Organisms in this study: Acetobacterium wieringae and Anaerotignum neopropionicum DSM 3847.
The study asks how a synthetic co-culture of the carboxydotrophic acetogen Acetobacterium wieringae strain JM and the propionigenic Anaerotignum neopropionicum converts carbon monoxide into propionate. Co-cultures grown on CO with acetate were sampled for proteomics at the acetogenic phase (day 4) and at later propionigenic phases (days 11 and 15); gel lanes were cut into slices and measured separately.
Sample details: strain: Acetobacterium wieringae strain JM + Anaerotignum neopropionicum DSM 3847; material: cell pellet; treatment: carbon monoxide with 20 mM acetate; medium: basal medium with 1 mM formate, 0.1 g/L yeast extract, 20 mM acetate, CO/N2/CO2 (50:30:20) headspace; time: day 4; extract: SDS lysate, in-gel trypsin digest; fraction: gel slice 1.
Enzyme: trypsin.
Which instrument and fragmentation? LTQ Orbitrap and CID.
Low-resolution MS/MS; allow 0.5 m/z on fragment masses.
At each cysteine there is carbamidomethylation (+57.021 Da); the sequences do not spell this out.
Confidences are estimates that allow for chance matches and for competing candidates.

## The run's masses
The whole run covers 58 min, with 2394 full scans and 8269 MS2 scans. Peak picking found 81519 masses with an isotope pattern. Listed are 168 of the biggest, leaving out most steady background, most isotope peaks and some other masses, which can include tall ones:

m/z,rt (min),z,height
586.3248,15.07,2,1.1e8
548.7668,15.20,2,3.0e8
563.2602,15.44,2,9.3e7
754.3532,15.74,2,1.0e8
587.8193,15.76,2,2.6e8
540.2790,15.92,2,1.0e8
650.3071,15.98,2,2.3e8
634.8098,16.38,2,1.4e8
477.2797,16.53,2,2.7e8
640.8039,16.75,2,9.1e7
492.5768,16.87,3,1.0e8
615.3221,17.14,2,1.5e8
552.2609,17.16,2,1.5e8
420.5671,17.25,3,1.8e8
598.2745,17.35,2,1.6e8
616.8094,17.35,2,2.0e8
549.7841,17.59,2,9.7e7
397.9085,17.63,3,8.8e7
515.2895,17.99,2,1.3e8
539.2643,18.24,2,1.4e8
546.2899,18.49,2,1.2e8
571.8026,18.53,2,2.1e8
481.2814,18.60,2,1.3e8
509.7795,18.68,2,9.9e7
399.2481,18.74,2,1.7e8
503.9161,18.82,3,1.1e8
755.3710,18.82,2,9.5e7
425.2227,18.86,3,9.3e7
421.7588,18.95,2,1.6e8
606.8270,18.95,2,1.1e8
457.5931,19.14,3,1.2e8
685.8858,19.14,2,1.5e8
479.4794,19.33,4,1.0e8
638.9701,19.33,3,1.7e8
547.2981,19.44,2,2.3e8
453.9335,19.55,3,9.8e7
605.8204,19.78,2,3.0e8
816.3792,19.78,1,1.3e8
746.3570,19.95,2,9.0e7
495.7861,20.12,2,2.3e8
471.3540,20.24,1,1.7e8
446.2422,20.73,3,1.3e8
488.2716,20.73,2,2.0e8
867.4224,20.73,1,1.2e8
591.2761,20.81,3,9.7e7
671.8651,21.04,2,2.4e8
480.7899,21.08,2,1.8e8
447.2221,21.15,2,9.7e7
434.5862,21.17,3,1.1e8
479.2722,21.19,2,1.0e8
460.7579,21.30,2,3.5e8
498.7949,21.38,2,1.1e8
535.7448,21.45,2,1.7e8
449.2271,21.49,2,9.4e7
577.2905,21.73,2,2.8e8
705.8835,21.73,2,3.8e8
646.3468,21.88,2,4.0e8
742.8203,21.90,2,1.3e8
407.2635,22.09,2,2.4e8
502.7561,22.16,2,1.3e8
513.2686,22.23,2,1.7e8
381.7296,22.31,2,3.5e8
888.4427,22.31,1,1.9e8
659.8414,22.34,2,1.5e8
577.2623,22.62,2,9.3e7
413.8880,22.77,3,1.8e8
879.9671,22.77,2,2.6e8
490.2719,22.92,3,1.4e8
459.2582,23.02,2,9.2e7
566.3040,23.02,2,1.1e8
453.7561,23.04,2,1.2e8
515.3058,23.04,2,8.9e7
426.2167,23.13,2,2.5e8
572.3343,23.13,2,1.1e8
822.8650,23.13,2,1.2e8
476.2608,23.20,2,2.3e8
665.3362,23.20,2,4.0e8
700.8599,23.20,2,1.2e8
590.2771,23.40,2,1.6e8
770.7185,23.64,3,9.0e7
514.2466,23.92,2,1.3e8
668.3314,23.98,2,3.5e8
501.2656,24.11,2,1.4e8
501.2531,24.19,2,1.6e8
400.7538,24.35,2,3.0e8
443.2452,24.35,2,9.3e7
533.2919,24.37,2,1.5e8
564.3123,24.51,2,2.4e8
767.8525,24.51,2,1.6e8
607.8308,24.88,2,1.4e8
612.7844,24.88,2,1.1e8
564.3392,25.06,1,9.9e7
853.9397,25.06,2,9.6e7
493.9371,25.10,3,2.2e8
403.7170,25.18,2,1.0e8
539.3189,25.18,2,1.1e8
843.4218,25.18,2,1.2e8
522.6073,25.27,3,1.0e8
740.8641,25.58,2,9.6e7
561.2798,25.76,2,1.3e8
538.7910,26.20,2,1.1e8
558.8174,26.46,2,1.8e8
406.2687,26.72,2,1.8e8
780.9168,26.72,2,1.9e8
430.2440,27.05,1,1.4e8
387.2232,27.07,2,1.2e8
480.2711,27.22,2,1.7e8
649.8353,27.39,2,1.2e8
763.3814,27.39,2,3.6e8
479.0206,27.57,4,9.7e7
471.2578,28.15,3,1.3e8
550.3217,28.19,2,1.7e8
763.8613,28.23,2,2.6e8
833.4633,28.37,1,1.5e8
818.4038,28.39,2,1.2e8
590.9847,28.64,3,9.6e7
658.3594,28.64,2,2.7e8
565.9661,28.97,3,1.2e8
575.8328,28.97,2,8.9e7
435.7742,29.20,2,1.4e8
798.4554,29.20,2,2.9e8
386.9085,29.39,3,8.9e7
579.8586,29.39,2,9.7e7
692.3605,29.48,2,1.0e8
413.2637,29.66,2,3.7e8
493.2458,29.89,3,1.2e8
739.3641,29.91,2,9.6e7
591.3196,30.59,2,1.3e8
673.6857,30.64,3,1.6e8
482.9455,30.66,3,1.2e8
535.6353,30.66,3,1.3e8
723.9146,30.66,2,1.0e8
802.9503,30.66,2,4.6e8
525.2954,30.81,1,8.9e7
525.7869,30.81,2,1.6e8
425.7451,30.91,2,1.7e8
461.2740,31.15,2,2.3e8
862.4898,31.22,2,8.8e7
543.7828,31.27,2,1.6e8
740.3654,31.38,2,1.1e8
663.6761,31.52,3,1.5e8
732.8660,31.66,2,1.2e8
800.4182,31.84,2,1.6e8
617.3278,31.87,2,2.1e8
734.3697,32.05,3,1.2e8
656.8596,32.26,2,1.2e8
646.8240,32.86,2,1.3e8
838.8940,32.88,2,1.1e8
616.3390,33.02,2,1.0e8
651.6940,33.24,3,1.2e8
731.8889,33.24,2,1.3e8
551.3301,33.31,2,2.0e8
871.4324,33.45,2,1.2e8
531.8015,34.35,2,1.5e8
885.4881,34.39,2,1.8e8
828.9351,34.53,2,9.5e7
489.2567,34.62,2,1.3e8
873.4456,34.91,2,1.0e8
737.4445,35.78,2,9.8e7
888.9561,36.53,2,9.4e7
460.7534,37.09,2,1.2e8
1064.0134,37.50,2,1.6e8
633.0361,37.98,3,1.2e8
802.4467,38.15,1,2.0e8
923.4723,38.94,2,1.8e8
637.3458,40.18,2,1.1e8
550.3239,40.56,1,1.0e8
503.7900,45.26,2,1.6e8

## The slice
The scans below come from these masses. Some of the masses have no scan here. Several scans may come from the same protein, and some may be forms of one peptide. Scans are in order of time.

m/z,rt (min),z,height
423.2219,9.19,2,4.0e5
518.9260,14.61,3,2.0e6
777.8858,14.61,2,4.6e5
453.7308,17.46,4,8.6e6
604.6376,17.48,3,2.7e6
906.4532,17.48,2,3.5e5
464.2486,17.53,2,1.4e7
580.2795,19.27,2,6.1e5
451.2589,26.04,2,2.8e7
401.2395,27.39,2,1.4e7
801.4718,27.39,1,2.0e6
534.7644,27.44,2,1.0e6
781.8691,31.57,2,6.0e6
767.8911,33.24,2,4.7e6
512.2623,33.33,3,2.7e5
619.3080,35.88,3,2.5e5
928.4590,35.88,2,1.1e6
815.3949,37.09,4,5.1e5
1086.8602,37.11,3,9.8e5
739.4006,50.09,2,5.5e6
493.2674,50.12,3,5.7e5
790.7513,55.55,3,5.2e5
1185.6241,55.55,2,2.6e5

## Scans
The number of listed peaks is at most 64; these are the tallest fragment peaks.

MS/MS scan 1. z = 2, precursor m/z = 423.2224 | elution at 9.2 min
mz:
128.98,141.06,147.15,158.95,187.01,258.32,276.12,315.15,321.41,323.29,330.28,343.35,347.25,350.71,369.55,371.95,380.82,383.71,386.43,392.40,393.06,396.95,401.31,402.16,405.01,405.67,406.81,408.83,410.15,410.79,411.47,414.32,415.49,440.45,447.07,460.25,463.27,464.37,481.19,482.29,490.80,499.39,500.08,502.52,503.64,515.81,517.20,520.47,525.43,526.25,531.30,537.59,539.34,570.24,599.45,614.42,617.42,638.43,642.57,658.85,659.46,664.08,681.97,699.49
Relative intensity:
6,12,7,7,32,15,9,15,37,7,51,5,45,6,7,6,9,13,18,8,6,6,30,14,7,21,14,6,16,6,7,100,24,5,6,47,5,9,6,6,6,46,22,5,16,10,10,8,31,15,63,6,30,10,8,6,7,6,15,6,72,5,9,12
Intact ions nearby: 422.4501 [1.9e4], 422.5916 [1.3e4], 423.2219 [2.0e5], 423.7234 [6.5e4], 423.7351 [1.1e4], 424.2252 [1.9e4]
Ion assignments: 147.15 (y1), 187.01 (b2), 276.12 (y2), 315.15 (b3), 330.28 (y6^2), 347.25 (y3), 414.32 (precursor-H2O^2), 460.25 (y4), 481.19 (b5-H2O), 482.29 (b5-NH3), 499.39 (b5), 531.30 (y5), 570.24 (b6), 659.46 (y6), 699.49 (b7)
Candidates:
  ADQALAEK [0.99]
Source protein: Peptidase M16 (FXB42_00345, A0A5D0WW53)

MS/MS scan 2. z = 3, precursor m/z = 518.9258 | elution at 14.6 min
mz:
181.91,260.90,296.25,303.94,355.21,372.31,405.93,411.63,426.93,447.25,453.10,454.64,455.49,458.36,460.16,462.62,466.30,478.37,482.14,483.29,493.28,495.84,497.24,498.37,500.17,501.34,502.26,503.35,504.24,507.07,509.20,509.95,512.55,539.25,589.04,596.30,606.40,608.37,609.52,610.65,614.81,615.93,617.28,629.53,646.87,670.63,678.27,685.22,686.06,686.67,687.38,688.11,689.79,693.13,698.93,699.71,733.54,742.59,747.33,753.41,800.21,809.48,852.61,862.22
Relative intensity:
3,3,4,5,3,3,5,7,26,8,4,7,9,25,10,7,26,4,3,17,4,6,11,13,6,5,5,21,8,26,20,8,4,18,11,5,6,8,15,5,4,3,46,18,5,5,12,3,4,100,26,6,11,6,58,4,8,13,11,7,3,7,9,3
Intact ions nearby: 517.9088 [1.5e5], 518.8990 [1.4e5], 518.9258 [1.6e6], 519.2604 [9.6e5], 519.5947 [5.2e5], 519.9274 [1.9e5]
Ion assignments: 460.16 (b5-H2O), 466.30 (y12^3), 478.37 (b5), 495.84 (y8^2), 503.35 (y4), 504.24 (y4+i), 539.25 (y9^2), 589.04 (y10^2), 617.28 (y11^2), 698.93 (y12^2), 733.54 (y6 or y13-H2O^2), 742.59 (y13^2)
Candidates:
  ASYGVSKEETLENK [0.99]
Source protein: Peptidase M16 (FXB42_00345, A0A5D0WW53)

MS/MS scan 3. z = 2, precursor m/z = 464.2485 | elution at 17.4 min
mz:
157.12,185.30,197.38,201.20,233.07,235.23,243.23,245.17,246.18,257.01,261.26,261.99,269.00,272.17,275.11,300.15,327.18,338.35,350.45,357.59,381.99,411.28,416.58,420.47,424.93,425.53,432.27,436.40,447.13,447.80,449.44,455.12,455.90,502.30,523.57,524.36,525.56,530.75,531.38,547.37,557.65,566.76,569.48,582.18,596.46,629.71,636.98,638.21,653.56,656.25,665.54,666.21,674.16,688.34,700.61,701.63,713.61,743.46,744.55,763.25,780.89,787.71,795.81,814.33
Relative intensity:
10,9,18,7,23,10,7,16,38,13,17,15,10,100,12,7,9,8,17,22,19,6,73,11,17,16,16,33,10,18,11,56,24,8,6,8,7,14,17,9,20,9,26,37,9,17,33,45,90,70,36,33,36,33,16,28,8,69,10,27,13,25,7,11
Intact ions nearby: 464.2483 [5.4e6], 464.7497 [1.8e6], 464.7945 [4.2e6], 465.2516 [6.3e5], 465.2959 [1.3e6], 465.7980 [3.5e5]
Ion assignments: 157.12 (a2 or y1-H2O), 185.30 (b2), 272.17 (y2), 411.28 (b5-NH3), 455.12 (precursor-H2O^2), 523.57 (b6-H2O), 524.36 (b6-NH3), 656.25 (b7), 743.46 (y7), 744.55 (y7+i), 814.33 (y8)
Candidates:
  LAADGLDPR [0.40]
Source protein: Peptidase M16 (FXB42_00345, A0A5D0WW53), if the peptide is right

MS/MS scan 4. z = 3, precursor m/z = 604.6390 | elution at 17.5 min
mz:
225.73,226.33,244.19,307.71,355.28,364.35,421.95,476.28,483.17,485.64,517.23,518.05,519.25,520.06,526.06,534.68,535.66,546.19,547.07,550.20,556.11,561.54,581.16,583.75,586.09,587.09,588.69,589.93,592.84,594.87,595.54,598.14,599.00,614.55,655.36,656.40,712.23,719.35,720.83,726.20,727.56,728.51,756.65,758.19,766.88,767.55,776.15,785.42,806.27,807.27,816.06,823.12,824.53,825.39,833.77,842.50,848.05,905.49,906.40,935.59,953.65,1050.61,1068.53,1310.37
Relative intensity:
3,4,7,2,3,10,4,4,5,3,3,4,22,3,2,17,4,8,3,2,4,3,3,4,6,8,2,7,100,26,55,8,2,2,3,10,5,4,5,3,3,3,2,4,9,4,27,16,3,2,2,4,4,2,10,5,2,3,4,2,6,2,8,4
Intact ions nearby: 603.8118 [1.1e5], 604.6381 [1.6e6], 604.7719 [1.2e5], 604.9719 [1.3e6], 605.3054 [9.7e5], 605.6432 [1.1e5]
Ion assignments: 244.19 (y2), 364.35 (y6^2), 421.95 (y7^2), 483.17 (b4-H2O), 614.55 (y5), 656.40 (y11^2), 720.83 (y12^2), 727.56 (y6), 833.77 (b14^2 or y14-H2O^2), 1068.53 (y9)
Candidates:
  QNEEDKPEDLEKIPK [0.99]
Source protein: Peptidase M16 (FXB42_00345, A0A5D0WW53)

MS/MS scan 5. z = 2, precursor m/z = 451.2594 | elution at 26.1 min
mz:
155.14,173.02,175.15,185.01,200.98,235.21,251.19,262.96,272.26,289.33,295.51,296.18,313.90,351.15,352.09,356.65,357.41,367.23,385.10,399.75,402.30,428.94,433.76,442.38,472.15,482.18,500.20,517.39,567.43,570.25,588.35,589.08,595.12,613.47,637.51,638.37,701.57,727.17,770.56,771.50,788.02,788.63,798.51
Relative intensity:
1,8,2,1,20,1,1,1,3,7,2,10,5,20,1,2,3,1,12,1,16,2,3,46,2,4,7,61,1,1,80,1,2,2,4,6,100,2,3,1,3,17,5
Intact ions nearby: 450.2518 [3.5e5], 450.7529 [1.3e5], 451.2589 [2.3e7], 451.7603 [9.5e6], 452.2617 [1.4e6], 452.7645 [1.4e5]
Ion assignments: 173.02 (a2), 200.98 (b2), 272.26 (y2-NH3), 289.33 (y2), 296.18 (b3-H2O), 351.15 (y6^2), 357.41 (a4), 385.10 (b4), 402.30 (y3), 442.38 (precursor-H2O^2), 482.18 (b5-H2O), 517.39 (y4), 588.35 (y5), 613.47 (b6), 701.57 (y6), 770.56 (y7-H2O), 788.63 (y7)
Candidates:
  LSLADINR [0.99]
Source protein: Peptidase M16 (FXB42_00345, A0A5D0WW53)

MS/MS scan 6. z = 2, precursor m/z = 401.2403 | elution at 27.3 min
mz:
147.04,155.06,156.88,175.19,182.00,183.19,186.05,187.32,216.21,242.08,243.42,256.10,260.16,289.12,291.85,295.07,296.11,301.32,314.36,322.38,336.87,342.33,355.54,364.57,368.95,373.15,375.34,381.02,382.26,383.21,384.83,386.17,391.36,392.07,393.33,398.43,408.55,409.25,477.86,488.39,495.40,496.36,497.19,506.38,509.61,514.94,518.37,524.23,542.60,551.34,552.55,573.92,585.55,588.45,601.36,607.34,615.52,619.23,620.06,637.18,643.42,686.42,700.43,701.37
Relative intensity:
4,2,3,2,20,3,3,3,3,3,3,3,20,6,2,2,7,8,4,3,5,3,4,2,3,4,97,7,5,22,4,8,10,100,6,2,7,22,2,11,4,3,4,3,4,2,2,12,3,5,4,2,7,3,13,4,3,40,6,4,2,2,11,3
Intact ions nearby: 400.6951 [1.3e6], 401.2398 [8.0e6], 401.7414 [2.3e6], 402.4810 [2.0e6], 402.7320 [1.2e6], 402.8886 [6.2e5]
Ion assignments: 147.04 (y1), 260.16 (y2), 296.11 (b3-H2O), 301.32 (y5^2), 375.34 (y3), 392.07 (precursor-H2O^2), 409.25 (b4-H2O), 488.39 (y4), 524.23 (b5-H2O), 601.36 (y5)
Candidates:
  EALLDLK [0.99]
Source protein: Peptidase M16 (FXB42_00345, A0A5D0WW53)

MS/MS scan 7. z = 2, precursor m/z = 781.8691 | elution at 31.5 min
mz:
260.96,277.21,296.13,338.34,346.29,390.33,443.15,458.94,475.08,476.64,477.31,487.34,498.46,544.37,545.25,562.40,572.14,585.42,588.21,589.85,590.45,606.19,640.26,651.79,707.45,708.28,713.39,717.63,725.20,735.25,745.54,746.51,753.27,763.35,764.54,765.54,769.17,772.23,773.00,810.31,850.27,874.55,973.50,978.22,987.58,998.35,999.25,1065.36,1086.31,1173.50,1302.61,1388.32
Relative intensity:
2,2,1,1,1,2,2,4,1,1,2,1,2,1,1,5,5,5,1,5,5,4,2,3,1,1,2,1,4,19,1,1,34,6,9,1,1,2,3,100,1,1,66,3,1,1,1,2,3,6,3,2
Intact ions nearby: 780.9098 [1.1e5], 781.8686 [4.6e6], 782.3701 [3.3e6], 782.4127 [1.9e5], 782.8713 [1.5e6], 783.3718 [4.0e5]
Ion assignments: 562.40 (a5), 572.14 (b5-H2O), 585.42 (y4), 590.45 (b5), 651.79 (y10^2), 735.25 (b6-H2O), 753.27 (b6), 773.00 (precursor-H2O^2), 810.31 (y6), 973.50 (y7), 978.22 (b8), 1086.31 (y8), 1173.50 (y9), 1302.61 (y10)
Candidates:
  IFESLYPQSCYR [0.99]
Source protein: Peptidase M16 (FXB42_00345, A0A5D0WW53)

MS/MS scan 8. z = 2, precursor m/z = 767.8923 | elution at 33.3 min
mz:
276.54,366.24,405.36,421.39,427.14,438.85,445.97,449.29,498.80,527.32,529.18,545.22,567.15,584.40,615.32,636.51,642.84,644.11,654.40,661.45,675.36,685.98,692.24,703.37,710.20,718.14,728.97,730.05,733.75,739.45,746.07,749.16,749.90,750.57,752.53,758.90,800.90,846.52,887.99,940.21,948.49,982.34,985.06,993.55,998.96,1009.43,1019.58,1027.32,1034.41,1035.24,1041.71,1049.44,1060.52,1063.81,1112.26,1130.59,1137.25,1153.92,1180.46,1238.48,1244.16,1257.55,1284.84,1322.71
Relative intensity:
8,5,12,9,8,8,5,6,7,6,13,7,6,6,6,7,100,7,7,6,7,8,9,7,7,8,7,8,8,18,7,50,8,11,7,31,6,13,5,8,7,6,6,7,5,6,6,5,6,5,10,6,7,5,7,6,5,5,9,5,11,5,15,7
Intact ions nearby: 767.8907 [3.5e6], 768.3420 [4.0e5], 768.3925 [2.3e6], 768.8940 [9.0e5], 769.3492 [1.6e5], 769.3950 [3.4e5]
Ion assignments: 405.36 (y3), 529.18 (y9-H2O^2), 642.84 (y11^2), 661.45 (a6), 758.90 (precursor-H2O^2), 846.52 (y7), 1130.59 (b10), 1284.84 (y11)
Candidates:
  SYPLEVQEALETR [0.90]
Source protein: Peptidase M16 (FXB42_00345, A0A5D0WW53)

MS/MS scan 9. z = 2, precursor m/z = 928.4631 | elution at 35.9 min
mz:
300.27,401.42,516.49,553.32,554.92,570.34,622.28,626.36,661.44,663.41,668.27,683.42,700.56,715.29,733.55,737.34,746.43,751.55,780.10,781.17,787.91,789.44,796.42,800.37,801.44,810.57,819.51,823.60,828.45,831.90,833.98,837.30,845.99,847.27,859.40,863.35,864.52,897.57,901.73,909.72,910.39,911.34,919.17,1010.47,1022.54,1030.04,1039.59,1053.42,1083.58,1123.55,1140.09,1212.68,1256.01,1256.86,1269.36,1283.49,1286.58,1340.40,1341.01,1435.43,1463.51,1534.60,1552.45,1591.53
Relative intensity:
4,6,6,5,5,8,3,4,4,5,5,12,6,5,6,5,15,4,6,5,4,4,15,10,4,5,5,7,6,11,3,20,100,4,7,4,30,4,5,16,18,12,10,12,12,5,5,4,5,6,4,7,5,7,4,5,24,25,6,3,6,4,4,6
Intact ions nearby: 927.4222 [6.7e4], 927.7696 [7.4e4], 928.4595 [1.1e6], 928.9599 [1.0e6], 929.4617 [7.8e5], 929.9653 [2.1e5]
Ion assignments: 553.32 (b6-NH3), 570.34 (b6), 622.28 (y5), 715.29 (b7-H2O), 733.55 (b7), 737.34 (y6), 796.42 (b15^2), 828.45 (b8-H2O), 845.99 (b16^2), 919.17 (precursor-H2O^2), 1010.47 (y9), 1123.55 (y10), 1286.58 (y11), 1463.51 (b14)
Candidates:
  TGAQLVYISADDDNKVF [0.90]
Source protein: Peptidase M16 (FXB42_00345, A0A5D0WW53)

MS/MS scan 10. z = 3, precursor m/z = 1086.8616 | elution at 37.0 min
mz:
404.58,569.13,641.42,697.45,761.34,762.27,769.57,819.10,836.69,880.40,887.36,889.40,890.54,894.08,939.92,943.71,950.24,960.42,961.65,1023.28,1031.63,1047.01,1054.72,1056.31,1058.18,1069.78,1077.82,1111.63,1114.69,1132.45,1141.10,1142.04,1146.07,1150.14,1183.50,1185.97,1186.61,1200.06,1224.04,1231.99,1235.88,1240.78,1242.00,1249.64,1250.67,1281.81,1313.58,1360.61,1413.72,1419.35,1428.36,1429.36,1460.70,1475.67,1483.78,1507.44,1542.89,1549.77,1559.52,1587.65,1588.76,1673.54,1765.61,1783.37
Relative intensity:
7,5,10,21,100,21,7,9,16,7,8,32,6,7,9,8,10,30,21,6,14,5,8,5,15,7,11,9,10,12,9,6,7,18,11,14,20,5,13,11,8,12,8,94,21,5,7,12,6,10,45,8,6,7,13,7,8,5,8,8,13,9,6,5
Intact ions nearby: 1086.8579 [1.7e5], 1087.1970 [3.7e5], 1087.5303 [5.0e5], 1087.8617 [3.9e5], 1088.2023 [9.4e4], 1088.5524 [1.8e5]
Ion assignments: 761.34 (y6), 762.27 (y6+i), 836.69 (y15^2), 889.40 (y7), 890.54 (y7+i), 950.24 (b16^2), 960.42 (y8), 1031.63 (y9), 1058.18 (b18^2), 1114.69 (b19^2), 1141.10 (b20-H2O^2), 1150.14 (b20^2), 1185.97 (b21^2), 1240.78 (b22-H2O^2), 1249.64 (b22^2), 1313.58 (b11-H2O), 1360.61 (y12), 1419.35 (b25-H2O^2), 1428.36 (b25^2), 1475.67 (y13), 1542.89 (b27^2), 1587.65 (b13)
Candidates:
  YLNDEYLSAFDKQPVDSEIAAQPM[Oxidation]LTQR [0.90]
Source protein: Peptidase M16 (FXB42_00345, A0A5D0WW53)

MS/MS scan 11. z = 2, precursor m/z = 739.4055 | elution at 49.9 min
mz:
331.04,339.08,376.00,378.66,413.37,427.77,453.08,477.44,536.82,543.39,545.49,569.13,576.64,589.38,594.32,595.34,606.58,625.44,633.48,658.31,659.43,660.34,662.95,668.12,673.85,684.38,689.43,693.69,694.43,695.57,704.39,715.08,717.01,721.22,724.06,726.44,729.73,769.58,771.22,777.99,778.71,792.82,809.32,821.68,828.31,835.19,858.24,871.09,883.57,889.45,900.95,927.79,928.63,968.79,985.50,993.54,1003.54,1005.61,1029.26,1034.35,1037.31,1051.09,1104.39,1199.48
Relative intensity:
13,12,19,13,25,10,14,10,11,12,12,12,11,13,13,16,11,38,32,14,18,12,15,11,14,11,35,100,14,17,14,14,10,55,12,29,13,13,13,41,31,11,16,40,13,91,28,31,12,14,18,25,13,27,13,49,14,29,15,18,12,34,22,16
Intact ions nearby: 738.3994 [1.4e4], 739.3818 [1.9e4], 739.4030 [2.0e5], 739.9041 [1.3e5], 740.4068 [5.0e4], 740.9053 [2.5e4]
Ion assignments: 376.00 (b3), 589.38 (b5), 625.44 (y11^2), 689.43 (y6), 889.45 (y8), 985.50 (y9-H2O), 1003.54 (y9), 1005.61 (b9), 1104.39 (b10)
Candidates:
  DLFVNTVESVLNK [0.90]
Source protein: Peptidase M16 (FXB42_00345, A0A5D0WW53)

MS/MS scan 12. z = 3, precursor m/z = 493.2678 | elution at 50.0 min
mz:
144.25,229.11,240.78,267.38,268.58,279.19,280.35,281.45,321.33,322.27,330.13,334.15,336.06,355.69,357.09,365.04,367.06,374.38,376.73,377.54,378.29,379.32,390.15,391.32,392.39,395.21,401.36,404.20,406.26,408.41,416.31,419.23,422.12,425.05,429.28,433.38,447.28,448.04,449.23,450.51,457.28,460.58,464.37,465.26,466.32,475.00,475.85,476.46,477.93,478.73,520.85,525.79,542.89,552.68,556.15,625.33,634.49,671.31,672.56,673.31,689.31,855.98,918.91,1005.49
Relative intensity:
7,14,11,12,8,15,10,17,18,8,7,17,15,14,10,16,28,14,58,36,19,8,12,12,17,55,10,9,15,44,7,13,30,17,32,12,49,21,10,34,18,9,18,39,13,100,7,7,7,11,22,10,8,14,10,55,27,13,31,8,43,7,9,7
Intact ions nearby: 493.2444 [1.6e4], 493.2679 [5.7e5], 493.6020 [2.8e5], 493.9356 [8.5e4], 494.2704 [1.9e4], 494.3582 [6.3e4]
Same neutral mass as scan 11, in a different charge state and at about the same time. The peaks in common include that scan's b9, y6 and y11^2.
Ion assignments: 229.11 (b2), 374.38 (y3), 395.21 (b7^2 or y7^2), 457.28 (b4-H2O), 542.89 (y10-H2O^2), 552.68 (b10^2), 625.33 (y11^2), 689.31 (y6), 1005.49 (b9)
Candidates:
  DLFVNTVESVLNK [0.99]
Source protein: Peptidase M16 (FXB42_00345, A0A5D0WW53)

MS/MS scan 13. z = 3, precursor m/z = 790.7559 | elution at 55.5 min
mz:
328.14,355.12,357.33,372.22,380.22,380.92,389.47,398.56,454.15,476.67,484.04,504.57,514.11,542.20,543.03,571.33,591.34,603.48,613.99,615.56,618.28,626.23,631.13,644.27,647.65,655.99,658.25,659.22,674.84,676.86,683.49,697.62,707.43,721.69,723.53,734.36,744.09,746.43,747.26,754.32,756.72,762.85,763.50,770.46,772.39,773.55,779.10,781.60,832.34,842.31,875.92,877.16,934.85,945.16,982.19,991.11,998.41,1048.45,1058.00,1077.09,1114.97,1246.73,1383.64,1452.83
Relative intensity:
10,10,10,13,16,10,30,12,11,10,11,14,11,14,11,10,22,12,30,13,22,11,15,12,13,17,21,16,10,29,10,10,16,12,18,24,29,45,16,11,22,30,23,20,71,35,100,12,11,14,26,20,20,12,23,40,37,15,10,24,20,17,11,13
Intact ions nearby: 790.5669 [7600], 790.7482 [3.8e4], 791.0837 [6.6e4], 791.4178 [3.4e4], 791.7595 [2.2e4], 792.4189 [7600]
Ion assignments: 357.33 (b4), 372.22 (y3-NH3), 389.47 (y3), 454.15 (b5), 591.34 (b11^2), 603.48 (y5), 832.34 (y7), 934.85 (b17^2), 991.11 (b18^2), 1058.00 (y18^2), 1114.97 (y19^2)
Candidates:
  AALTPEELQDLIDETQTLIEK [0.90]
Source protein: Peptidase M16 (FXB42_00345, A0A5D0WW53)

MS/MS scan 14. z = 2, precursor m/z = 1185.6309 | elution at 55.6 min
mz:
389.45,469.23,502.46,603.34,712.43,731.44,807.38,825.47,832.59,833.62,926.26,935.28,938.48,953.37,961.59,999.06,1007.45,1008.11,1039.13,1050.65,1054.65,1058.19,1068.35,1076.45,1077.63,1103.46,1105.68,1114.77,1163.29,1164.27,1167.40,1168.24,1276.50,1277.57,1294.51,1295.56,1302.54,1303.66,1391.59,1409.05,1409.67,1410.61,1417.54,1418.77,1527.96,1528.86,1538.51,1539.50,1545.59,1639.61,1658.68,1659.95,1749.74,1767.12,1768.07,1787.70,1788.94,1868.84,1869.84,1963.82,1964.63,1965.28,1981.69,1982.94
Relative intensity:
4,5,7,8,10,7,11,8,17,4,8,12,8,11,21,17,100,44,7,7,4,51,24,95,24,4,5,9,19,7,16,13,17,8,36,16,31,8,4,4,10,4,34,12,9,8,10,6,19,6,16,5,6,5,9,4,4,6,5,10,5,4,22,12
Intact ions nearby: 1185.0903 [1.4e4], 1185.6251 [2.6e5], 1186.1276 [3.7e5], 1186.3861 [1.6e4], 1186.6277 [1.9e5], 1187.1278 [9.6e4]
Same neutral mass as scan 13, in a different charge state and at about the same time. The peaks in common include that scan's y5, y18^2 and y19^2.
Ion assignments: 603.34 (y5), 731.44 (y6), 807.38 (b8-H2O), 825.47 (b8), 935.28 (b9-H2O), 953.37 (b9), 1007.45 (y17^2), 1058.19 (y18^2), 1068.35 (b10), 1076.45 (y9), 1077.63 (y9+i), 1114.77 (y19^2), 1276.50 (b12-H2O), 1277.57 (b12-H2O+i), 1294.51 (b12), 1295.56 (b12+i), 1302.54 (y11), 1303.66 (y11+i), 1391.59 (b13-H2O), 1409.67 (b13), 1410.61 (b13+i), 1417.54 (y12), 1538.51 (b14), 1539.50 (b14+i), 1545.59 (y13), 1639.61 (b15), 1658.68 (y14), 1749.74 (b16-H2O), 1787.70 (y15), 1868.84 (b17), 1869.84 (b17+i), 1963.82 (b18-H2O), 1964.63 (b18-H2O+i), 1981.69 (b18)
Candidates:
  AALTPEELQDLIDETQTLIEK [0.90]
Source protein: Peptidase M16 (FXB42_00345, A0A5D0WW53)

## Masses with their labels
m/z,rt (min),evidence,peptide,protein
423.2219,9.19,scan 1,ADQALAEK,Peptidase M16 (A0A5D0WW53)
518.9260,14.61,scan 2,ASYGVSKEETLENK,Peptidase M16 (A0A5D0WW53)
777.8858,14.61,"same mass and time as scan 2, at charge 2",ASYGVSKEETLENK,Peptidase M16 (A0A5D0WW53)
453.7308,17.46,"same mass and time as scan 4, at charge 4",QNEEDKPEDLEKIPK,Peptidase M16 (A0A5D0WW53)
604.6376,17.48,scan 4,QNEEDKPEDLEKIPK,Peptidase M16 (A0A5D0WW53)
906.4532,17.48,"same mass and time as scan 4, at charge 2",QNEEDKPEDLEKIPK,Peptidase M16 (A0A5D0WW53)
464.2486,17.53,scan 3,LAADGLDPR (only a guess),"Peptidase M16 (A0A5D0WW53), if the peptide is right"
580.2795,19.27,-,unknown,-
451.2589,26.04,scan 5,LSLADINR,Peptidase M16 (A0A5D0WW53)
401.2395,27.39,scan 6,EALLDLK,Peptidase M16 (A0A5D0WW53)
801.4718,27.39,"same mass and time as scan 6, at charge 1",EALLDLK,Peptidase M16 (A0A5D0WW53)
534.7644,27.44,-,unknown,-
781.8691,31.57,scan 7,IFESLYPQSCYR,Peptidase M16 (A0A5D0WW53)
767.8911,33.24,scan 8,SYPLEVQEALETR,Peptidase M16 (A0A5D0WW53)
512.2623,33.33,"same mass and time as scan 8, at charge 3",SYPLEVQEALETR,Peptidase M16 (A0A5D0WW53)
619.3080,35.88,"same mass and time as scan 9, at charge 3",TGAQLVYISADDDNKVF,Peptidase M16 (A0A5D0WW53)
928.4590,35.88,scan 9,TGAQLVYISADDDNKVF,Peptidase M16 (A0A5D0WW53)
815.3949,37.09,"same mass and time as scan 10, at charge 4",YLNDEYLSAFDKQPVDSEIAAQPM[Oxidation]LTQR,Peptidase M16 (A0A5D0WW53)
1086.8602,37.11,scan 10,YLNDEYLSAFDKQPVDSEIAAQPM[Oxidation]LTQR,Peptidase M16 (A0A5D0WW53)
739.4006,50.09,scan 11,DLFVNTVESVLNK,Peptidase M16 (A0A5D0WW53)
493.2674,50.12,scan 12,DLFVNTVESVLNK,Peptidase M16 (A0A5D0WW53)
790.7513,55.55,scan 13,AALTPEELQDLIDETQTLIEK,Peptidase M16 (A0A5D0WW53)
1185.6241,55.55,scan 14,AALTPEELQDLIDETQTLIEK,Peptidase M16 (A0A5D0WW53)

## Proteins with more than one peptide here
- Scans 1, 2, 4, 5, 6, 7, 8, 9, 10, 11, 12, 13 and 14: 11 peptides of Peptidase M16 (FXB42_00345, A0A5D0WW53). These scans cover residues 31-47, 179-190, 237-264, 269-282, 320-326, 357-369, 470-477, 483-526 and 530-542 of its 970 residues. Scan 3 may belong here too.